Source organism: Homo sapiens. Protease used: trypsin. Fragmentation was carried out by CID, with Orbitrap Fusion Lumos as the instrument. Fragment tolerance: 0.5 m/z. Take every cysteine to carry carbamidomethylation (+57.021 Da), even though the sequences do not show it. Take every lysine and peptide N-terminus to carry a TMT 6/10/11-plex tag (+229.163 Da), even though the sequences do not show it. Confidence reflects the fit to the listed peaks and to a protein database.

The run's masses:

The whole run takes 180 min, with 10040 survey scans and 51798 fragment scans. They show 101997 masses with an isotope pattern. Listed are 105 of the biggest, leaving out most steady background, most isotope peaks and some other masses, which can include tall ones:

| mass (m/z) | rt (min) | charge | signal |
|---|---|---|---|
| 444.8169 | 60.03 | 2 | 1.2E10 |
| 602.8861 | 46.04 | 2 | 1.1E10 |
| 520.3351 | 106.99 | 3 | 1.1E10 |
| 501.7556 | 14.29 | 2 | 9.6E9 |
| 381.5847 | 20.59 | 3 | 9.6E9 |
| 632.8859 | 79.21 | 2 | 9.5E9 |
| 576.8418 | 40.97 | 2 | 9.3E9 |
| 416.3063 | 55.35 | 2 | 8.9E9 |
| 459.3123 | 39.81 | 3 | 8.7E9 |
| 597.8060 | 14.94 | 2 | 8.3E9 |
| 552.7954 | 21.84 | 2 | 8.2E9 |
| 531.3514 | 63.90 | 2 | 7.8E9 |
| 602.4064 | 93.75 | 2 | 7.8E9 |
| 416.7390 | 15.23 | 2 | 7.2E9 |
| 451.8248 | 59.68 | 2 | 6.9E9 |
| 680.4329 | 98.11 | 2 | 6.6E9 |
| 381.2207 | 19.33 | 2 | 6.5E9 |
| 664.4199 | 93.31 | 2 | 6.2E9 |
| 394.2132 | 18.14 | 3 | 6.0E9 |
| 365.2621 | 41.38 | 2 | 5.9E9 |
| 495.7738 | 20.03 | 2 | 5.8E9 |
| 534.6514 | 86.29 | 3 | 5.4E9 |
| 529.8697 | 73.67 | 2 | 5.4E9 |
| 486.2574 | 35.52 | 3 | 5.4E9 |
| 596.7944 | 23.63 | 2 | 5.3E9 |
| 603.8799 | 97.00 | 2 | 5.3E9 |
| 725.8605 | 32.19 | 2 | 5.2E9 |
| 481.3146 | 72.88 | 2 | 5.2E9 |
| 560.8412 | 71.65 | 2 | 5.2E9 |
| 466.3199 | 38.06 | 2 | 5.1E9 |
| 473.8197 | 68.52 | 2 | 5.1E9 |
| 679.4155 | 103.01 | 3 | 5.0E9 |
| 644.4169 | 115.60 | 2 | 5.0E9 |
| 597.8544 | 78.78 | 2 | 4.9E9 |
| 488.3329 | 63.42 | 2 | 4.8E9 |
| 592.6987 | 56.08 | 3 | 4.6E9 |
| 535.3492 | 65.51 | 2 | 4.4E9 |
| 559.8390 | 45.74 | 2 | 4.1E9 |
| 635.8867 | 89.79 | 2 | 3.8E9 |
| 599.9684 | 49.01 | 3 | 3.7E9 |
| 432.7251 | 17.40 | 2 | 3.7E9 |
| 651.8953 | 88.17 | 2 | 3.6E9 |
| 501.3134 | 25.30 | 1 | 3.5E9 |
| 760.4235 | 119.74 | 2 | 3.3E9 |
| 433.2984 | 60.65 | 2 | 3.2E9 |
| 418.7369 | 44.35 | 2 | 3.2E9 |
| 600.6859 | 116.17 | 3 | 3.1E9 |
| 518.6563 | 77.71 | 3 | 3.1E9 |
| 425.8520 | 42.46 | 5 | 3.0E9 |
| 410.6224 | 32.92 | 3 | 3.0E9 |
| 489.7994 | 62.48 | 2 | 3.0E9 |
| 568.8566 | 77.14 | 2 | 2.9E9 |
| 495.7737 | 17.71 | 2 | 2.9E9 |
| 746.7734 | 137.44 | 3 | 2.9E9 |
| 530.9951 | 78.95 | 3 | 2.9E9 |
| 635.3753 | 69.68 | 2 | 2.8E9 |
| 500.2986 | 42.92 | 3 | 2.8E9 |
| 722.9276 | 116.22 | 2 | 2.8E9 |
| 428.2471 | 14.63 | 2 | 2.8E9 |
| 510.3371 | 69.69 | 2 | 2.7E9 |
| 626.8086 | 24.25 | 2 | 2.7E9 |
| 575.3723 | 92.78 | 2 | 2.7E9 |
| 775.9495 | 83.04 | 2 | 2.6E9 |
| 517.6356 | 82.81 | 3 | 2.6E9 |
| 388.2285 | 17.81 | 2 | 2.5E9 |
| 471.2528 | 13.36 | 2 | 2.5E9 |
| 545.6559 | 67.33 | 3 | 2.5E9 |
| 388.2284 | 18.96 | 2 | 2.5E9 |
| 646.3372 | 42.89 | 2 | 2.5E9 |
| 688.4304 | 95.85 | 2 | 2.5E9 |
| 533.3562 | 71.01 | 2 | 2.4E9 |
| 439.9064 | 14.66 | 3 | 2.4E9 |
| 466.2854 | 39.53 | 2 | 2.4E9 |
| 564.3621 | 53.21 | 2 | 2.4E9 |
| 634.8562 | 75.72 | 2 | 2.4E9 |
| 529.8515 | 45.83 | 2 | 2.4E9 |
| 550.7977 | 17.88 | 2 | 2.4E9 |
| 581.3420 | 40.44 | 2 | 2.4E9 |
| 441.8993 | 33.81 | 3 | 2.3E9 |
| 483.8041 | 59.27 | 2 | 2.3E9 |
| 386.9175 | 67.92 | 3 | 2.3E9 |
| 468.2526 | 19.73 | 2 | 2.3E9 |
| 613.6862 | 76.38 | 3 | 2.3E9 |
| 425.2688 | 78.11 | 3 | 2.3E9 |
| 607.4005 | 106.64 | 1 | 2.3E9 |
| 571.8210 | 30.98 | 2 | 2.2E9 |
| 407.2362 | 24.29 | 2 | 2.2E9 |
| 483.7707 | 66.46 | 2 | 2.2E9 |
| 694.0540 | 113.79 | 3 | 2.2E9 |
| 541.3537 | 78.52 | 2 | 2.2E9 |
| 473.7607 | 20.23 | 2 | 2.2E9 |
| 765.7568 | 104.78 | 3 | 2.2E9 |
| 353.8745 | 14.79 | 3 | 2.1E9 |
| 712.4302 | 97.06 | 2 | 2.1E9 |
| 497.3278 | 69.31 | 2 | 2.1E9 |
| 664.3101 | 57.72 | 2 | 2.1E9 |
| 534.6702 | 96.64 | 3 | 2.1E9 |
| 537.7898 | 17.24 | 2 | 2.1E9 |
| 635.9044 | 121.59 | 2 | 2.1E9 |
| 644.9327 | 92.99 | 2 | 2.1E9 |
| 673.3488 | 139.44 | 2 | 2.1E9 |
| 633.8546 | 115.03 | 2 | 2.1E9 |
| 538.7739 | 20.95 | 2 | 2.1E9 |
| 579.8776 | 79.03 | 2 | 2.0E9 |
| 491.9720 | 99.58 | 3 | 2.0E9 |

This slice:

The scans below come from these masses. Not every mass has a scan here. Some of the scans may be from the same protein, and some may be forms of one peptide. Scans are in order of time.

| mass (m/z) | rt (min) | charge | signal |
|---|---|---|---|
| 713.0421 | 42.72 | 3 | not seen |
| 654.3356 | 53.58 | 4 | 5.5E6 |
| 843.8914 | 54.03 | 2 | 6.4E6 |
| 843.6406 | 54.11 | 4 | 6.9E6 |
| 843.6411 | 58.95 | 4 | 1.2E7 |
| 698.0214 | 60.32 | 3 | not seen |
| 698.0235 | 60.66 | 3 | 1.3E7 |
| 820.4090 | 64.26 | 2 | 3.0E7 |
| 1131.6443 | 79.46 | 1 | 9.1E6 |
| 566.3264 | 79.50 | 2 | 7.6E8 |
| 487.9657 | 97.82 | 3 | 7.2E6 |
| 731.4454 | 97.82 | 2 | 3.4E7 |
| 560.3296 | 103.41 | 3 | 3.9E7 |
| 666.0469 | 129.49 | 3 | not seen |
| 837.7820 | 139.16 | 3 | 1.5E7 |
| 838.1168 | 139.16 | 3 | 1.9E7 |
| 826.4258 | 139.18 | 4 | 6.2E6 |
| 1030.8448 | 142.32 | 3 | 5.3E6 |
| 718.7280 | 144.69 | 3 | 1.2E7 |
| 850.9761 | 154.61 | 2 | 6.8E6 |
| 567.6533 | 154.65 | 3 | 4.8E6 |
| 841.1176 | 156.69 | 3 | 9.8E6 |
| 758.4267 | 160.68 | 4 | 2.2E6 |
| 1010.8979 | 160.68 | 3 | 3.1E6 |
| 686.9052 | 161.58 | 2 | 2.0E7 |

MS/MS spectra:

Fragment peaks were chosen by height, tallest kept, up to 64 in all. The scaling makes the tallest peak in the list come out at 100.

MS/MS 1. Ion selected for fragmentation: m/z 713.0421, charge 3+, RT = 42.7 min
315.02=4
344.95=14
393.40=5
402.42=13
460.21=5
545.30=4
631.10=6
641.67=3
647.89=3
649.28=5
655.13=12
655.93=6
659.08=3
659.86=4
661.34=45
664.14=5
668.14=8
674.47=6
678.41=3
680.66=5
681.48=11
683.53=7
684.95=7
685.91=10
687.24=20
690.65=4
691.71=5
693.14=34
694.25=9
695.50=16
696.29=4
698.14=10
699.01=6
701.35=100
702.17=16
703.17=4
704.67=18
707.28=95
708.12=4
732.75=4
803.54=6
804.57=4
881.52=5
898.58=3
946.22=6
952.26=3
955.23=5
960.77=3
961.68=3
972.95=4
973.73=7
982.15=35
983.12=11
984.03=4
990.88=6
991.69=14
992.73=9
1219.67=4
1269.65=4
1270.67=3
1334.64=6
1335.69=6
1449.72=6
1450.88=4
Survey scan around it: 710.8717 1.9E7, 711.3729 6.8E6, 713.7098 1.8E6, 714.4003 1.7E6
Matched peaks:
- 545.30: b3
- 674.47: b4
- 1219.67: b9
- 1449.72: b11
- 982.15: b13^2
- 655.13: b13^3
- 344.95: b1 or y3^2
- 402.42: y4^2 or b5^2
- 707.28: precursor-H2O^3
- 1450.88: b11 isotope
Proposed peptide: DVTEESVTEDDKRR (prob. 98%)
Protein: Overexpressed in colon carcinoma 1 protein (OCC1, Q8TAD7)

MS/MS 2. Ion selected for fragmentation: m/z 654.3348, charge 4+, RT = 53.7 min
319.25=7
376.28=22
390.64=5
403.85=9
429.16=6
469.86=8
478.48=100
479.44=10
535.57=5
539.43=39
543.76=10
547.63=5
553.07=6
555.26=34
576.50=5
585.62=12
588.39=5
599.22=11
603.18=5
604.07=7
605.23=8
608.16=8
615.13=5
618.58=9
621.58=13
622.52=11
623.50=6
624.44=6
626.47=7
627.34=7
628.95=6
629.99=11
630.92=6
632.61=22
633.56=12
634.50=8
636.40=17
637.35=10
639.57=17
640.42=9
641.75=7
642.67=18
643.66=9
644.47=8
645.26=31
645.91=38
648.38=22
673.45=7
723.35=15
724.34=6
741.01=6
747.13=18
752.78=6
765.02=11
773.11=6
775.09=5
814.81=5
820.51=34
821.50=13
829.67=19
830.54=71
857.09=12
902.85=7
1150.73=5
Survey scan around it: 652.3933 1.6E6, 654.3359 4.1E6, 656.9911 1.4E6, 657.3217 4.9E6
Matched peaks:
- 376.28: y1
- 478.48: y6^2
- 585.62: y8^2
- 765.02: y11^2
- 829.67: y12^2
- 648.38: y14^3
- 673.45: b4
- 820.51: b5
- 543.76: b7^2
- 723.35: b10^2
- 773.11: b11^2
- 830.54: b12^2
- 599.22: y13^3 or b8-H2O^2
- 821.50: b5 isotope
Proposed peptide: EAENFHEEDDVDVRPARK (prob. 99%)
Protein: Nexilin (NEXN, Q0ZGT2)

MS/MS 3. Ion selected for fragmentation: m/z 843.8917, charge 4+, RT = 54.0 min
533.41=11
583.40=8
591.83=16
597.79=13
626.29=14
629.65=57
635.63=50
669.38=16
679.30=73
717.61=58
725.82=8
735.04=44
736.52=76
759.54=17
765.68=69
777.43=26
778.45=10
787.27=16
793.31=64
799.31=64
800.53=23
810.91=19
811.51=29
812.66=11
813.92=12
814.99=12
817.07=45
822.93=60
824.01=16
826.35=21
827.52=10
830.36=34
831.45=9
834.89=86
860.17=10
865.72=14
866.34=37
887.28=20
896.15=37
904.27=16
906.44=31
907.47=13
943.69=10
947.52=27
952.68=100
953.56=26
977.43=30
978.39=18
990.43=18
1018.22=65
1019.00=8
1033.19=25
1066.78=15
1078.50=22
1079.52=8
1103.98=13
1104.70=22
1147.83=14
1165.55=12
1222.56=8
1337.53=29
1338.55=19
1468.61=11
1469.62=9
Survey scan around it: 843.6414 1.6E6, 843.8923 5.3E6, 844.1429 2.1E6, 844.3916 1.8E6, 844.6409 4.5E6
Matched peaks:
- 533.41: y4
- 777.43: y6
- 906.44: y7
- 977.43: y8
- 1078.50: y9
- 1165.55: y10
- 583.40: y10^2
- 1222.56: y11
- 1337.53: y12
- 669.38: y12^2
- 1468.61: y13
- 735.04: y13^2
- 834.89: y15^2
- 896.15: b11^2
- 952.68: b12^2
- 635.63: b12^3
- 1018.22: b13^2
- 679.30: b13^3
- 717.61: b14^3
- 1103.98: b15^2
- 736.52: b15^3
- 1147.83: b16^2
- 765.68: b16^3
- 799.31: b17^3
- 822.93: b18^3
- 904.27: b20^3
- 990.43: b22^3
- 725.82: y13-H2O^2
- 943.69: b12-H2O^2
- 1066.78: b14-H2O^2 or b24^3
- 778.45: y6 isotope
- 907.47: y7 isotope
- 978.39: y8 isotope
- 1079.52: y9 isotope
- 1338.55: y12 isotope
- 1469.62: y13 isotope
Proposed peptide: KREEEEEEEGSIMN(+0.98)GSTAEDEEQTR as its M+1 isotope (prob. 90%)
Protein: Nexilin (NEXN, Q0ZGT2)

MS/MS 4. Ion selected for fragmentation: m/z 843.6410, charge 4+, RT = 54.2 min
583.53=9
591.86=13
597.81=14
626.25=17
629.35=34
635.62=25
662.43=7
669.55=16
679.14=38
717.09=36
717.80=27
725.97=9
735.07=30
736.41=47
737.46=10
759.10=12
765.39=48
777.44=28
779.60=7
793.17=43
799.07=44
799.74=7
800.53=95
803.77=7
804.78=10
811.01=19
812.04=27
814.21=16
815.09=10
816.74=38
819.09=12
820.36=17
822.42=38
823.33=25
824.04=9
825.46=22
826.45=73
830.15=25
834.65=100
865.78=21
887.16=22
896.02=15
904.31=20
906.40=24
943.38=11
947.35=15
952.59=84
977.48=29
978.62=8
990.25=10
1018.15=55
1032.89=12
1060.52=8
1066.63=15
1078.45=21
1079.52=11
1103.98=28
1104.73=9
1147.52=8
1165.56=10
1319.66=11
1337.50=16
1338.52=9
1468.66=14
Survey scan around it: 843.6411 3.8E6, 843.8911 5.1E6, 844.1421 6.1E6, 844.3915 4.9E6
Matched peaks:
- 662.43: y5
- 777.44: y6
- 906.40: y7
- 977.48: y8
- 1078.45: y9
- 1165.56: y10
- 583.53: y10^2
- 1337.50: y12
- 669.55: y12^2
- 1468.66: y13
- 735.07: y13^2
- 834.65: y15^2
- 824.04: b9^2
- 896.02: b11^2
- 952.59: b12^2
- 635.62: b12^3
- 1018.15: b13^2
- 679.14: b13^3
- 1103.98: b15^2
- 736.41: b15^3
- 765.39: b16^3
- 799.07: b17^3
- 904.31: b20^3
- 947.35: b21^3
- 1060.52: y9-H2O
- 1066.63: b14-H2O^2 or b24^3
- 1147.52: b16^2 or y10-H2O
- 978.62: y8 isotope
- 1079.52: y9 isotope
- 1338.52: y12 isotope
Proposed peptide: KREEEEEEEGSIMN(+0.98)GSTAEDEEQTR (prob. 95%)
Protein: Nexilin (NEXN, Q0ZGT2)

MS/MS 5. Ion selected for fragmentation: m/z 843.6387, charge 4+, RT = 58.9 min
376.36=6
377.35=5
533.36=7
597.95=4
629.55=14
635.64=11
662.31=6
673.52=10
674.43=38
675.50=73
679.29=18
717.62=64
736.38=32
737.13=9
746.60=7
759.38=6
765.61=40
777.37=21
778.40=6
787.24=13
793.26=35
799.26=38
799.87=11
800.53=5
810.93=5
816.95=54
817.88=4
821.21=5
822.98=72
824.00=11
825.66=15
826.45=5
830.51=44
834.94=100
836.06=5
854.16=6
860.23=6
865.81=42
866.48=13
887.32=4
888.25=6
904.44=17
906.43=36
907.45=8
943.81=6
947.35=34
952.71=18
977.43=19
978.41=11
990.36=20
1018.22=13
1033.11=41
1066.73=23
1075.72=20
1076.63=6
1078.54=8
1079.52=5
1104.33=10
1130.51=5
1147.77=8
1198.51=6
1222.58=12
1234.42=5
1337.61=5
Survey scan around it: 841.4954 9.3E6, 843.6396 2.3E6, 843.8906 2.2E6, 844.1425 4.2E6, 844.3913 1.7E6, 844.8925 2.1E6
Same precursor as scan 4, but 5 min later. The peaks in common include that scan's b21^3, y5, y6, y7, y8, y9, y12 and y15^2.
Matched peaks:
- 533.36: y4
- 662.31: y5
- 777.37: y6
- 906.43: y7
- 977.43: y8
- 1078.54: y9
- 1222.58: y11
- 1337.61: y12
- 834.94: y15^2
- 1130.51: b5
- 952.71: b12^2
- 635.64: b12^3
- 1018.22: b13^2
- 679.29: b13^3
- 1075.72: b14^2
- 717.62: b14^3
- 1104.33: b15^2
- 736.38: b15^3
- 1147.77: b16^2
- 765.61: b16^3
- 799.26: b17^3
- 822.98: b18^3
- 865.81: b19^3
- 904.44: b20^3
- 947.35: b21^3
- 990.36: b22^3
- 1033.11: b23^3
- 1066.73: b14-H2O^2 or b24^3
- 778.40: y6 isotope
- 907.45: y7 isotope
- 978.41: y8 isotope
- 1079.52: y9 isotope
Proposed peptide: KREEEEEEEGSIMN(+0.98)GSTAEDEEQTR (prob. 95%)
Protein: Nexilin (NEXN, Q0ZGT2)

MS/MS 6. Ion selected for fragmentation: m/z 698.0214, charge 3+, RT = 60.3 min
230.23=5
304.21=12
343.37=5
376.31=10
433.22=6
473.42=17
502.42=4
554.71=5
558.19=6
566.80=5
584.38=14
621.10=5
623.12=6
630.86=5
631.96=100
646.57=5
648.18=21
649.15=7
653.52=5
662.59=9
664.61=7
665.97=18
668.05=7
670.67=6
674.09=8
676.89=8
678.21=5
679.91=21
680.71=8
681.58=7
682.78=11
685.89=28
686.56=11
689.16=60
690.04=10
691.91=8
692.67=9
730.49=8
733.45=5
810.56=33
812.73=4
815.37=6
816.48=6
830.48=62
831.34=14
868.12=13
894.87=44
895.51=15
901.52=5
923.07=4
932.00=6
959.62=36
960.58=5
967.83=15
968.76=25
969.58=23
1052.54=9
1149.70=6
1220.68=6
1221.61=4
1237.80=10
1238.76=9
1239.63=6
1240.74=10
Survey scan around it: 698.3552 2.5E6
Matched peaks:
- 304.21: y2
- 433.22: y3
- 631.96: y9^2
- 689.16: y10^2
- 810.56: y12^2
- 868.12: y13^2
- 473.42: b2
- 901.52: b6
- 730.49: b9^2
- 894.87: b12^2
- 959.62: b13^2
- 830.48: b5 or b11^2
Proposed peptide: QDLEDASNKAEEER (prob. 99%)
Protein: GRIP and coiled-coil domain-containing protein 1 (GCC1, Q96CN9)

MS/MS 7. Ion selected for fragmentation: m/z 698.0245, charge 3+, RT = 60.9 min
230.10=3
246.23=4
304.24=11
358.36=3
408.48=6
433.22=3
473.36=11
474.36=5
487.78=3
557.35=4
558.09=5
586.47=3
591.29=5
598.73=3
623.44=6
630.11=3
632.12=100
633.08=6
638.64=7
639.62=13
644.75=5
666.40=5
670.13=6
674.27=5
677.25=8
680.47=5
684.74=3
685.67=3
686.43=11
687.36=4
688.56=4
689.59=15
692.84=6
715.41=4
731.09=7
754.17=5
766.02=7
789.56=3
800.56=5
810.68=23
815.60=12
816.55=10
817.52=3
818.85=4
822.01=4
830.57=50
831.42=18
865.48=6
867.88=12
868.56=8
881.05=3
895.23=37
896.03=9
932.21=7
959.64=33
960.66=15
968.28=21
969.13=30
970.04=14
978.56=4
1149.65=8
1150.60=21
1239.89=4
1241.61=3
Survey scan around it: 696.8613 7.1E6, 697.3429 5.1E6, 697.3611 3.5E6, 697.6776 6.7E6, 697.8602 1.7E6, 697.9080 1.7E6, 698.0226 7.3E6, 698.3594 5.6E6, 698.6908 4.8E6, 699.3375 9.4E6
Same precursor as scan 6. Recurring here: that scan's b12^2, b13^2, y2, y3, y9^2, y10^2, y12^2 and y13^2.
Matched peaks:
- 304.24: y2
- 433.22: y3
- 632.12: y9^2
- 689.59: y10^2
- 754.17: y11^2
- 810.68: y12^2
- 867.88: y13^2
- 358.36: b1
- 473.36: b2
- 586.47: b3
- 715.41: b4
- 766.02: b10^2
- 895.23: b12^2
- 959.64: b13^2
- 830.57: b5 or b11^2
Proposed peptide: QDLEDASNKAEEER (prob. 99%)
Protein: GRIP and coiled-coil domain-containing protein 1 (GCC1, Q96CN9)

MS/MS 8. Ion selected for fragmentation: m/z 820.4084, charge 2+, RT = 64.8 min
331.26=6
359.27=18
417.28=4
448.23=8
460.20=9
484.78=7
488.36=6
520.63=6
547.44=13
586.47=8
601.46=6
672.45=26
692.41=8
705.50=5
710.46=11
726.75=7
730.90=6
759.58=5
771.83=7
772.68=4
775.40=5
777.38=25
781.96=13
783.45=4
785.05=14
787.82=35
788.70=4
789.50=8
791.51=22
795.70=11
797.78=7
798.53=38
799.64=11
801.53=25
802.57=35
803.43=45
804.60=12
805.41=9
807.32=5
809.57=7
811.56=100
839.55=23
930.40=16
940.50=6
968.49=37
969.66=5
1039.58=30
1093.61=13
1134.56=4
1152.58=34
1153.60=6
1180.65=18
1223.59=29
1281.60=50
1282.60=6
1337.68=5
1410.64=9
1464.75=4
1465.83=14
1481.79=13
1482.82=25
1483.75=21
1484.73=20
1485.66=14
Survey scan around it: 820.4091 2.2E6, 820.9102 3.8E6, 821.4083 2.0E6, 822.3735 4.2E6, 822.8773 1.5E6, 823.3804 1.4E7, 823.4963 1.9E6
Matched peaks:
- 417.28: y3
- 488.36: y4
- 601.46: y5
- 672.45: y6
- 801.53: y7
- 930.40: y8
- 1093.61: y9
- 1180.65: y10
- 1281.60: y11
- 359.27: b1
- 460.20: b2
- 710.46: b4
- 839.55: b5
- 968.49: b6
- 1039.58: b7
- 1152.58: b8
- 1223.59: b9
- 1337.68: b10
- 1465.83: b11
- 783.45: y7-H2O
- 692.41: b4-H2O
- 1134.56: b8-H2O
- 331.26: a1
- 940.50: a6
- 547.44: b3 or y9^2
- 811.56: precursor-H2O^2
- 969.66: b6 isotope
- 1153.60: b8 isotope
- 1282.60: y11 isotope
Proposed peptide: ETSYEEALANQR (prob. 99%)
Protein: Ribosome-binding protein 1 (RRBP1, Q9P2E9)

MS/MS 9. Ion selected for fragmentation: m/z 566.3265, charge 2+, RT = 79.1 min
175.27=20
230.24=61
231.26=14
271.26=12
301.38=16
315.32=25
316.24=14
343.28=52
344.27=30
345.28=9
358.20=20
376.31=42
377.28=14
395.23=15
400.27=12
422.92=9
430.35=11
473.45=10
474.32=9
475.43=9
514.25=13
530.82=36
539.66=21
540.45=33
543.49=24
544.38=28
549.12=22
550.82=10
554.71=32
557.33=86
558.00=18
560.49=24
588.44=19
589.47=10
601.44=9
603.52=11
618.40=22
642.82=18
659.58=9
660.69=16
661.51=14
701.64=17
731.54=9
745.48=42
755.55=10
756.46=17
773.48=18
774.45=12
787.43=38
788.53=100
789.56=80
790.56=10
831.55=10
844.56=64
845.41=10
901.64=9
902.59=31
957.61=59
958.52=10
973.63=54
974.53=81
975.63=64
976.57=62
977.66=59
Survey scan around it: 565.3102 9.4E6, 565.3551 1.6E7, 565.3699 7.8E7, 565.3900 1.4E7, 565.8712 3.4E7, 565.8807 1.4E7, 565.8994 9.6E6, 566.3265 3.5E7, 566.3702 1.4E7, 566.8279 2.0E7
Matched peaks:
- 175.27: y1
- 560.49: b3
- 787.43: b5
- 844.56: b6
- 957.61: b7
- 271.26: y2-NH3
- 473.45: y4 or b2
- 659.58: y6 or b4
- 557.33: precursor-H2O^2
- 958.52: b7 isotope
Proposed peptide: GWSVQGLR (prob. 85%) / GAWSNVLR (prob. 5%)
The evidence is split between these peptides.
Protein: Rho GTPase-activating protein 39 (ARHGAP39, Q9C0H5)

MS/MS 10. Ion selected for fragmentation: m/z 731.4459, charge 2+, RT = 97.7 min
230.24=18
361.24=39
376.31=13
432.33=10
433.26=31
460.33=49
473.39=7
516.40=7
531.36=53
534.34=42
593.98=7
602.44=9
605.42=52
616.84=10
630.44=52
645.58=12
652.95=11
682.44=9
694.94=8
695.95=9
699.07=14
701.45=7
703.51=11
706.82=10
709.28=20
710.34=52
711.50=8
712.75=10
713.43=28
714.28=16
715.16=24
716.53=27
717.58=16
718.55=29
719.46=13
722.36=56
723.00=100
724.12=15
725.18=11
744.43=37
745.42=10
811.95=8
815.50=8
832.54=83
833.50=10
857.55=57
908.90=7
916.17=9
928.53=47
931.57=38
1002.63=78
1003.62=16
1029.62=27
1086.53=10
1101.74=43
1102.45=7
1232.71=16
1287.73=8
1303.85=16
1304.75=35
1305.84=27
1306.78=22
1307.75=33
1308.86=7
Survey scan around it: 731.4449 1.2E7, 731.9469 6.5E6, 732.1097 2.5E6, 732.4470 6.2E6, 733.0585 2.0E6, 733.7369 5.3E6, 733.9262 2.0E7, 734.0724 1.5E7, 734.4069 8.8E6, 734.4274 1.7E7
Matched peaks:
- 376.31: y1
- 433.26: y2
- 534.34: y3
- 605.42: y4
- 718.55: y5
- 832.54: y6
- 931.57: y7
- 1002.63: y8
- 1101.74: y9
- 361.24: b1
- 460.33: b2
- 531.36: b3
- 630.44: b4
- 744.43: b5
- 857.55: b6
- 928.53: b7
- 1029.62: b8
- 1086.53: b9
- 516.40: y3-H2O
- 701.45: y5-NH3
- 815.50: y6-NH3
- 432.33: a2
- 602.44: a4
- 722.36: precursor-H2O^2
- 719.46: y5 isotope
- 745.42: b5 isotope
- 833.50: y6 isotope
- 1003.62: y8 isotope
Proposed peptide: MVAVNLATGK (prob. 99%)
Protein: RNA-binding protein 6 (RBM6, P78332)

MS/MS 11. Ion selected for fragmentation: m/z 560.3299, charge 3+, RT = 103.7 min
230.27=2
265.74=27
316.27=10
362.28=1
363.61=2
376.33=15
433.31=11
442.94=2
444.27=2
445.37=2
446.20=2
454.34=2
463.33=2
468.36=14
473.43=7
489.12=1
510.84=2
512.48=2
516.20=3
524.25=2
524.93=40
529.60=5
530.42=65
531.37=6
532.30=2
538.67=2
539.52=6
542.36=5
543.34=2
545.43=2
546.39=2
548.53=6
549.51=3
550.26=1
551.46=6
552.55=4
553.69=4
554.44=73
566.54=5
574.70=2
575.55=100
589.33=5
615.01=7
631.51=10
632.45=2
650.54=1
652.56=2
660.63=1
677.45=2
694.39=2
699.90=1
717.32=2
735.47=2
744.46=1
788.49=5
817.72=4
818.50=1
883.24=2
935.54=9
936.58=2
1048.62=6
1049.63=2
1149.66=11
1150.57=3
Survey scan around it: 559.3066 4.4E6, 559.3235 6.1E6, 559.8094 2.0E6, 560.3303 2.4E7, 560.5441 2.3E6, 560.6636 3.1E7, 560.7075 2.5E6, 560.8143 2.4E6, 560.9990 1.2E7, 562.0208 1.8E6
Matched peaks:
- 376.33: y1
- 433.31: y2
- 530.42: y3
- 265.74: y3^2
- 631.51: y4
- 316.27: y4^2
- 510.84: y7^2
- 788.49: b5
- 935.54: b6
- 468.36: b6^2
- 1048.62: b7
- 524.93: b7^2
- 1149.66: b8
- 575.55: b8^2
- 615.01: b9-H2O^2
- 554.44: precursor-H2O^3
- 632.45: y4 isotope
- 936.58: b6 isotope
- 1049.63: b7 isotope
- 1150.57: b8 isotope
Proposed peptide: TISQEFLTPGK (prob. 99%)
Protein: Nexilin (NEXN, Q0ZGT2)

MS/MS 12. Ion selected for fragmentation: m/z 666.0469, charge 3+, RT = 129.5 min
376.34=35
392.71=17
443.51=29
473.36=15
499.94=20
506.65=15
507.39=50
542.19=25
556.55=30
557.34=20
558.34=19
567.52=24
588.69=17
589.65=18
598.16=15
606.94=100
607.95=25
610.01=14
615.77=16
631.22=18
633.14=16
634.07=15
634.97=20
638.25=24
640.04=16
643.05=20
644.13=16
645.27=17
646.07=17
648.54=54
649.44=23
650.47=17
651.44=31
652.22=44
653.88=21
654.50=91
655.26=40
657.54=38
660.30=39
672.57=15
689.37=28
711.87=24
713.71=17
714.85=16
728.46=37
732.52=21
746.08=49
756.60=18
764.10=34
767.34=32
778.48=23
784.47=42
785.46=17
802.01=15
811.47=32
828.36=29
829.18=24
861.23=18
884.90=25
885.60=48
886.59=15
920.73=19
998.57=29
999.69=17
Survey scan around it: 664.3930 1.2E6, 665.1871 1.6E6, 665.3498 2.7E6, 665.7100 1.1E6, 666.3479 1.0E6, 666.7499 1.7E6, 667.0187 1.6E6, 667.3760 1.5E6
Matched peaks:
- 784.47: y6
- 654.50: y11^2
- 689.37: b4
- 606.94: b9^2
- 499.94: y8^2 or b7^2
- 556.55: y9^2 or b8^2
- 885.60: b6 or y7
- 998.57: y8 or b7
- 660.30: precursor-H2O^3
- 785.46: y6 isotope
Proposed peptide: ISQMPVILTPLHFDR (prob. 90%)
Protein: GMP synthase [glutamine-hydrolyzing] (GMPS, P49915)

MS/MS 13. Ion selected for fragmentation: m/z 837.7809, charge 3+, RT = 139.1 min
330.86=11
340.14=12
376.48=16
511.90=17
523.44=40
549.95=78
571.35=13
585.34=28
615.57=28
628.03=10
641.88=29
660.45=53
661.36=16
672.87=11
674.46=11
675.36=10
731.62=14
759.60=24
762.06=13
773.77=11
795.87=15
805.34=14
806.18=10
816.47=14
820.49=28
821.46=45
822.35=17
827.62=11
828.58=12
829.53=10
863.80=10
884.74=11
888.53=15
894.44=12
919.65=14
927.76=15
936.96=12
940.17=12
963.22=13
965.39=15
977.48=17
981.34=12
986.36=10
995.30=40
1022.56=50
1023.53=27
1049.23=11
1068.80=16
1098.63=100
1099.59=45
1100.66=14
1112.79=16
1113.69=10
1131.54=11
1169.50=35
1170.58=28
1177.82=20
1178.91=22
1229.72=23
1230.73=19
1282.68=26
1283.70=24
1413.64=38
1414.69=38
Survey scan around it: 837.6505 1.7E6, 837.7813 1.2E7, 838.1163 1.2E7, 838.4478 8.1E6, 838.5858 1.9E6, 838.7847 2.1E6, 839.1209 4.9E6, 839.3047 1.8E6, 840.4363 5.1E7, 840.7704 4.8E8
Matched peaks:
- 523.44: y2
- 660.45: y3
- 330.86: y3^2
- 759.60: y4
- 888.53: y5
- 1098.63: y7
- 549.95: y7^2
- 1229.72: y8
- 615.57: y8^2
- 919.65: y14^2
- 963.22: y15^2
- 674.46: b4
- 894.44: b6
- 965.39: b7
- 1022.56: b8
- 1169.50: b9
- 585.34: b9^2
- 1282.68: b10
- 641.88: b10^2
- 1413.64: b11
- 995.30: b16^2
- 1068.80: b17^2
- 661.36: y3 isotope
- 1023.53: b8 isotope
- 1099.59: y7 isotope
- 1170.58: b9 isotope
- 1230.73: y8 isotope
- 1283.70: b10 isotope
- 1414.69: b11 isotope
Proposed peptide: VEESGYAGFIMPIEVHFK (prob. 99%)
Protein: Protein ENL (MLLT1, Q03111)

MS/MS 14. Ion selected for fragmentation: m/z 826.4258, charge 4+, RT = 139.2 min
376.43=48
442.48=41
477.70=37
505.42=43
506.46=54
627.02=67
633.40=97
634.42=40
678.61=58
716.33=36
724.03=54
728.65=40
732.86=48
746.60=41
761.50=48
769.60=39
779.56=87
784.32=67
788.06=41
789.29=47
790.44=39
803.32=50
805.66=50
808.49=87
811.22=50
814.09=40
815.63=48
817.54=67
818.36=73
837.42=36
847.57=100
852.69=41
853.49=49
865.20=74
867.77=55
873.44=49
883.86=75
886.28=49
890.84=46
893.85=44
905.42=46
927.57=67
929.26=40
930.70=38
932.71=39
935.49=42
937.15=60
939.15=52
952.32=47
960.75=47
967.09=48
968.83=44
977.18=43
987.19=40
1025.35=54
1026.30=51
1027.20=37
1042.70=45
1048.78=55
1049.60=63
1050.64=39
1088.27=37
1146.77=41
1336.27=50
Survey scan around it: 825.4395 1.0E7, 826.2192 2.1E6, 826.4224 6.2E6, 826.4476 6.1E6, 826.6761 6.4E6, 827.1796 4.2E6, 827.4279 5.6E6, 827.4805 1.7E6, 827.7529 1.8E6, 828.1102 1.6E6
Matched peaks:
- 376.43: y1
- 505.42: y2
- 633.40: y3
- 746.60: y4
- 932.71: y5
- 1146.77: y17^2
- 865.20: b14^2
- 929.26: b15^2
- 968.83: y14^2 or b16-H2O^2
- 634.42: y3 isotope
Proposed peptide: VLQEALAGQLDSNCQPMATNWIQEK (prob. 99%)
Protein: Sperm-associated antigen 5 (SPAG5, Q96R06)

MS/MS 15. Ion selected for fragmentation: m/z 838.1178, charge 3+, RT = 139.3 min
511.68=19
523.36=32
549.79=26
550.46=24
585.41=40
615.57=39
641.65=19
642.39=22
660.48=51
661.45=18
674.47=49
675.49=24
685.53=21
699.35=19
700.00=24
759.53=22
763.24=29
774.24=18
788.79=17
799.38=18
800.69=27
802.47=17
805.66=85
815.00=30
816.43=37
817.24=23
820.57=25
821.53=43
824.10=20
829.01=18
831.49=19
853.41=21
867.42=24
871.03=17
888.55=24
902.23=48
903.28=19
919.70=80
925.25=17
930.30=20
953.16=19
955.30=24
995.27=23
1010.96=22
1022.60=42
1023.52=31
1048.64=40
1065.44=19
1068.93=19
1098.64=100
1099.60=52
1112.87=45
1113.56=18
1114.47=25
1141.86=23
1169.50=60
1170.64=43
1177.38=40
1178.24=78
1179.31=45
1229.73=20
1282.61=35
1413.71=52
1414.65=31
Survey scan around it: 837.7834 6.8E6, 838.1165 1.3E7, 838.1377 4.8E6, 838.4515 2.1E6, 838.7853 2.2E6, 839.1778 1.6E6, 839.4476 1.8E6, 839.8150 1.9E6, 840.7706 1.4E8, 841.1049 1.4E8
Matched peaks:
- 523.36: y2
- 660.48: y3
- 759.53: y4
- 888.55: y5
- 1098.64: y7
- 1229.73: y8
- 615.57: y8^2
- 774.24: y11^2
- 919.70: y14^2
- 685.53: y16^3
- 674.47: b4
- 1022.60: b8
- 1169.50: b9
- 585.41: b9^2
- 1282.61: b10
- 1413.71: b11
- 995.27: b16^2
- 1068.93: b17^2
- 661.45: y3 isotope
- 675.49: b4 isotope
- 1023.52: b8 isotope
- 1099.60: y7 isotope
- 1170.64: b9 isotope
- 1414.65: b11 isotope
Proposed peptide: VEESGYAGFIMPIEVHFK as its M+1 isotope (prob. 99%)
Protein: Protein ENL (MLLT1, Q03111)

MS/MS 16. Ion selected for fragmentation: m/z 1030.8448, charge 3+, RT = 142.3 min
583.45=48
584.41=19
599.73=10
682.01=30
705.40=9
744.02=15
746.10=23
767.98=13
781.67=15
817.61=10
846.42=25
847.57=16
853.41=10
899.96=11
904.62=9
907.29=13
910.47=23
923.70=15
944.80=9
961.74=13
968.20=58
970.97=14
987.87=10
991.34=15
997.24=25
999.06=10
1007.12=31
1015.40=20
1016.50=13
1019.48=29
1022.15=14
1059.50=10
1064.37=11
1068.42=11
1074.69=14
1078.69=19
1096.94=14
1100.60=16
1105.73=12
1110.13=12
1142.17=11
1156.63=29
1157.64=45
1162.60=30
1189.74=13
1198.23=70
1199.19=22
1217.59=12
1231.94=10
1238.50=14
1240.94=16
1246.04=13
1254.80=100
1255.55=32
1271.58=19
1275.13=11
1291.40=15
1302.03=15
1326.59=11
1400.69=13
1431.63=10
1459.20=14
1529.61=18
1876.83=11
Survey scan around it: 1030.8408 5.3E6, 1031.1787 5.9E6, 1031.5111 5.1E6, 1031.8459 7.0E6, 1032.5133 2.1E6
Matched peaks:
- 583.45: y5
- 1156.63: y12
- 1271.58: y13
- 1400.69: y14
- 1529.61: y15
- 1007.12: y19^2
- 846.42: b6
- 1078.69: b8
- 682.01: b10^2
- 746.10: b11^2
- 781.67: b12^2
- 910.47: b14^2
- 968.20: b15^2
- 1068.42: b18^2
- 1096.94: b19^2
- 1162.60: b20^2
- 1198.23: b21^2
- 1254.80: b22^2
- 1459.20: b26^2
- 1059.50: b18-H2O^2
- 584.41: y5 isotope
- 847.57: b6 isotope
Proposed peptide: VGLFAEMTHFQAEEDGGSGMALPTLPR (prob. 99%)
Protein: Rho guanine nucleotide exchange factor 2 (ARHGEF2, Q92974)

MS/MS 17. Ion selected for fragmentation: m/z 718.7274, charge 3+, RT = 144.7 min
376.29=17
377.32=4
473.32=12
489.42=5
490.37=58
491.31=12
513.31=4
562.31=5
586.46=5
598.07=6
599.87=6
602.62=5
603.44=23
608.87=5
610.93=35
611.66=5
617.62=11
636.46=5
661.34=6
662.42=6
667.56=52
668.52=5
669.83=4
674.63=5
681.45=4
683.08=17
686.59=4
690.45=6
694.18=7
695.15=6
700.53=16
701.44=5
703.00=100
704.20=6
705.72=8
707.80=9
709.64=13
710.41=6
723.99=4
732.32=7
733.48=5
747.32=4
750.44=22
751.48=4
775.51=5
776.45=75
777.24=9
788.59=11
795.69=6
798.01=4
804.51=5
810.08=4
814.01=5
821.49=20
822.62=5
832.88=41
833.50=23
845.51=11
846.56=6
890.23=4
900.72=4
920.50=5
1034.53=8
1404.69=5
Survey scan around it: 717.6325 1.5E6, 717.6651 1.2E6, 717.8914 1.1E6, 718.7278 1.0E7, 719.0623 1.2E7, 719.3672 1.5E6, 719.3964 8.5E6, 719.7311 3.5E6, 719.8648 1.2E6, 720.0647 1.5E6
Matched peaks:
- 376.29: y1
- 490.37: y2
- 603.44: y3
- 750.44: y4
- 821.49: y5
- 617.62: y8^2
- 920.50: b6
- 1034.53: b7
- 610.93: b8^2
- 1404.69: b10
- 703.00: b10^2
- 776.45: b11^2
- 832.88: b12^2
- 473.32: y2-NH3
- 586.46: y3-NH3
- 667.56: y9^2 or b9^2
- 377.32: y1 isotope
- 491.31: y2 isotope
- 751.48: y4 isotope
- 822.62: y5 isotope
Proposed peptide: YQQDGVNWLAFLNK (prob. 99%)
Protein: TATA-binding protein-associated factor 172 (BTAF1, O14981)

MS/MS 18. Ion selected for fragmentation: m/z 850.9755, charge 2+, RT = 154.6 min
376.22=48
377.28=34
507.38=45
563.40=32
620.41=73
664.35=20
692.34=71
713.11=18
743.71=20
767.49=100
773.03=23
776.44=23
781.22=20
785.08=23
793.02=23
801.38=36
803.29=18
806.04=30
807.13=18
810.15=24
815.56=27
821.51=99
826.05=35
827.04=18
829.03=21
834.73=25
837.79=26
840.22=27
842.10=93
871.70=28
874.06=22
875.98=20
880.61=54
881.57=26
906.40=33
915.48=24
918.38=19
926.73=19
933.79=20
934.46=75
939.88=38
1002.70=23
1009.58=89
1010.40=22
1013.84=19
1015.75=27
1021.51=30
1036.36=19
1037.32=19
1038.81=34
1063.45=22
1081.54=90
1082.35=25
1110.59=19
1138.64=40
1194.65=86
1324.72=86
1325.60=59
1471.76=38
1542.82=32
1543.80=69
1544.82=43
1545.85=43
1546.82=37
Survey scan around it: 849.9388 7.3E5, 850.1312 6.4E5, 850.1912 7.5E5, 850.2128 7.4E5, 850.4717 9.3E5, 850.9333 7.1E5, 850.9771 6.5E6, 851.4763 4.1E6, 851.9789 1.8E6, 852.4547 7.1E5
Matched peaks:
- 376.22: y1
- 507.38: y2
- 620.41: y3
- 767.49: y4
- 880.61: y5
- 1009.58: y6
- 1138.64: y7
- 1324.72: y8
- 563.40: b2
- 692.34: b3
- 821.51: b4
- 934.46: b5
- 1081.54: b6
- 1194.65: b7
- 1063.45: b6-H2O
- 664.35: a3
- 842.10: precursor-H2O^2
- 881.57: y5 isotope
- 1010.40: y6 isotope
- 1082.35: b6 isotope
Proposed peptide: FWEELFLMK (prob. 99%)
Protein: Armadillo-like helical domain-containing protein 3 (ARMH3, Q5T2E6)

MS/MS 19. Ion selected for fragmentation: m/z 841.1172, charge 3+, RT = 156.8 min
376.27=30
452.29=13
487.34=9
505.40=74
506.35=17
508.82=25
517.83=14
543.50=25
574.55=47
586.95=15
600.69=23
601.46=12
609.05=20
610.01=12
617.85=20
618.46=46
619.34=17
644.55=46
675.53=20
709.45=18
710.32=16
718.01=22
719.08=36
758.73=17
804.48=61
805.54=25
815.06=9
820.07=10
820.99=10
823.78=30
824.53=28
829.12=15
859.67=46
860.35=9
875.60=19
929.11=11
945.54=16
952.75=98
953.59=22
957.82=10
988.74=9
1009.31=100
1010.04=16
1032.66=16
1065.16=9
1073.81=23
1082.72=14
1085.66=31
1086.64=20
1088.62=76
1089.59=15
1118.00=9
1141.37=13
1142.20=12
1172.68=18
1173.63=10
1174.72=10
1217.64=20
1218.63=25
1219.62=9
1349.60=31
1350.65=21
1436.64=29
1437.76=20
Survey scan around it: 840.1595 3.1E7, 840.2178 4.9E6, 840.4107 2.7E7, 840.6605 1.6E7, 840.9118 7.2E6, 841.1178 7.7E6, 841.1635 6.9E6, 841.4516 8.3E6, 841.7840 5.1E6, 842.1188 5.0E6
Matched peaks:
- 376.27: y1
- 505.40: y2
- 618.46: y3
- 804.48: y4
- 875.60: y5
- 988.74: y6
- 1085.66: y7
- 543.50: y7^2
- 1172.68: y8
- 586.95: y8^2
- 945.54: b7
- 1032.66: b8
- 1218.63: b9
- 1349.60: b10
- 675.53: b10^2
- 1436.64: b11
- 719.08: b11^2
- 859.67: b14^2
- 952.75: b15^2
- 1009.31: b16^2
- 1073.81: b17^2
- 487.34: y2-H2O
- 815.06: b13-H2O^2
- 506.35: y2 isotope
- 619.34: y3 isotope
- 805.54: y4 isotope
- 1086.64: y7 isotope
- 1173.63: y8 isotope
- 1219.62: b9 isotope
- 1350.65: b10 isotope
- 1437.76: b11 isotope
Proposed peptide: ILGSDTESWMSPLAWLEK (prob. 99%)
Protein: Sperm-associated antigen 5 (SPAG5, Q96R06)

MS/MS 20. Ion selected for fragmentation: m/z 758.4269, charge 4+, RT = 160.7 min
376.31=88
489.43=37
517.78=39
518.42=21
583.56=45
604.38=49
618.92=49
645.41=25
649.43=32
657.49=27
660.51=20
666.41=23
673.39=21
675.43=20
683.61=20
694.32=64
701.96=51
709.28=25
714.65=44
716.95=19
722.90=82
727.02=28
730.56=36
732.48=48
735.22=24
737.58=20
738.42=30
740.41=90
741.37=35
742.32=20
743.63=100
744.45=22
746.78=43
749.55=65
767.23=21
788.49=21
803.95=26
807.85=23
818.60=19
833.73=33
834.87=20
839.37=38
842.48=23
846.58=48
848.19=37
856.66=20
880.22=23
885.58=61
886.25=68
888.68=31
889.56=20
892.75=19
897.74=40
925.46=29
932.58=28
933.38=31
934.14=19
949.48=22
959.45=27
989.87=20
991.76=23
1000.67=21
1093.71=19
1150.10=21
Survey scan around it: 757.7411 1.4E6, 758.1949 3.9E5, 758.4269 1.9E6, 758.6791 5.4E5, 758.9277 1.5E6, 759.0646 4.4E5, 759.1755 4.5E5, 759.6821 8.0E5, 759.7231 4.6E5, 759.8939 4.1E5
Matched peaks:
- 376.31: y1
- 489.43: y2
- 604.38: y3
- 732.48: y4
- 933.38: y13^2
- 746.78: b12^2
- 803.95: b13^2
- 885.58: b14^2
- 1000.67: b16^2
- 1093.71: b17^2
- 1150.10: b18^2
- 991.76: b16-H2O^2
Proposed peptide: ALLPELSVLAQQNYTEWLQDLK (prob. 90%)
Protein: Ribosome-binding protein 1 (RRBP1, Q9P2E9)

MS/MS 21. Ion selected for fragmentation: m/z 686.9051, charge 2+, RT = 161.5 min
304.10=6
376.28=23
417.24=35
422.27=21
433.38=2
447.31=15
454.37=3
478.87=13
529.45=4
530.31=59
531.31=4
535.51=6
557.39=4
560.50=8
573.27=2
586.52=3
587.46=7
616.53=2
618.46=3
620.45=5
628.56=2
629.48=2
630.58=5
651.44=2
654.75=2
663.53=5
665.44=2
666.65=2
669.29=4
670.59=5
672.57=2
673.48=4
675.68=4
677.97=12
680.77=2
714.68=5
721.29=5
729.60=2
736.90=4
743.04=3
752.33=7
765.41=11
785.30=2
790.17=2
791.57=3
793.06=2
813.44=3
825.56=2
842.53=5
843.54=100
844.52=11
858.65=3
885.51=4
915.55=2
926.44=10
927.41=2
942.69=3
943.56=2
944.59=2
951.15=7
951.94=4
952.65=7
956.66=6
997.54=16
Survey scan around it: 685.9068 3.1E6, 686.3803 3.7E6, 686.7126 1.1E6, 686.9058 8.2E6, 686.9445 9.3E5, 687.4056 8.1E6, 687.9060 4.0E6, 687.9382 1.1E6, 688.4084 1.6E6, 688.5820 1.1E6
Matched peaks:
- 529.45: y4
- 842.53: y7
- 530.31: b3
- 843.54: b6
- 956.66: b7
- 926.44: y8-NH3
- 997.54: y9-NH3
- 531.31: b3 isotope
- 844.52: b6 isotope
- 927.41: y8-NH3 isotope
Proposed peptide: QATELALLQR as its M+1 isotope (prob. 30%) / DLMHSLAK (prob. 5%)
Protein: Rho guanine nucleotide exchange factor 2 (ARHGEF2, Q92974), if the peptide is right

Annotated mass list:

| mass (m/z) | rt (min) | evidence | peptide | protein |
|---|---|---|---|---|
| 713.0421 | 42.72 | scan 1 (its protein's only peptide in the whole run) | DVTEESVTEDDKRR | OCC1 (rests on one peptide) |
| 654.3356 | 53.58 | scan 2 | EAENFHEEDDVDVRPARK | NEXN |
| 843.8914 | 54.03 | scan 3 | KREEEEEEEGSIMN(+0.98)GSTAEDEEQTR as its M+1 isotope | NEXN |
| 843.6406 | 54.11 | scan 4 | KREEEEEEEGSIMN(+0.98)GSTAEDEEQTR | NEXN |
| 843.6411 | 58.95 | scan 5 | KREEEEEEEGSIMN(+0.98)GSTAEDEEQTR | NEXN |
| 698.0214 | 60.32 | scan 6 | QDLEDASNKAEEER | GCC1 |
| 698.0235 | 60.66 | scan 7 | QDLEDASNKAEEER | GCC1 |
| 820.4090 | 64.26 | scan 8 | ETSYEEALANQR | RRBP1 |
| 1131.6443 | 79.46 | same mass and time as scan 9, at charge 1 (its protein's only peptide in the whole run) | GWSVQGLR | ARHGAP39 (rests on one peptide) |
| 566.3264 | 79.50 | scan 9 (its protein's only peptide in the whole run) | GWSVQGLR | ARHGAP39 (rests on one peptide) |
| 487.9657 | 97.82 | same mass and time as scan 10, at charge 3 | MVAVNLATGK | RBM6 |
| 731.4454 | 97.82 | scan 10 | MVAVNLATGK | RBM6 |
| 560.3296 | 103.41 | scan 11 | TISQEFLTPGK | NEXN |
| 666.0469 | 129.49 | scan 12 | ISQMPVILTPLHFDR | GMPS |
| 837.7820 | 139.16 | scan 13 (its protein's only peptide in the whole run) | VEESGYAGFIMPIEVHFK | MLLT1 (rests on one peptide) |
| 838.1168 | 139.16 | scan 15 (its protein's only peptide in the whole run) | VEESGYAGFIMPIEVHFK as its M+1 isotope | MLLT1 (rests on one peptide) |
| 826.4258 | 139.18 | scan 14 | VLQEALAGQLDSNCQPMATNWIQEK | SPAG5 |
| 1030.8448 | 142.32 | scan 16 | VGLFAEMTHFQAEEDGGSGMALPTLPR | ARHGEF2 |
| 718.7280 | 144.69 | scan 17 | YQQDGVNWLAFLNK | BTAF1 |
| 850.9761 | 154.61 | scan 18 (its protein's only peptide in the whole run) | FWEELFLMK | ARMH3 (rests on one peptide) |
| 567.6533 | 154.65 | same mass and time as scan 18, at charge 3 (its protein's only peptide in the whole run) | FWEELFLMK | ARMH3 (rests on one peptide) |
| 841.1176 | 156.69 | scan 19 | ILGSDTESWMSPLAWLEK | SPAG5 |
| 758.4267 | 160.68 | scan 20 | ALLPELSVLAQQNYTEWLQDLK | RRBP1 |
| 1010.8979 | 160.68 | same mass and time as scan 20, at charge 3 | ALLPELSVLAQQNYTEWLQDLK | RRBP1 |
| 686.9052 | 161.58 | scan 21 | QATELALLQR as its M+1 isotope (only a guess) | ARHGEF2, if the peptide is right |

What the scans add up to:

- Scans 2, 3, 4, 5 and 11: 3 peptides of Nexilin (NEXN, Q0ZGT2). These scans cover residues 363-373, 485-502 and 554-578 of its 675 residues.
- Scans 8 and 20: 2 peptides of Ribosome-binding protein 1 (RRBP1, Q9P2E9). These scans cover residues 35-46 and 1069-1090 of its 1410 residues.
- Scans 14 and 19: 2 peptides of Sperm-associated antigen 5 (SPAG5, Q96R06). These scans cover residues 331-348 and 1088-1112 of its 1193 residues.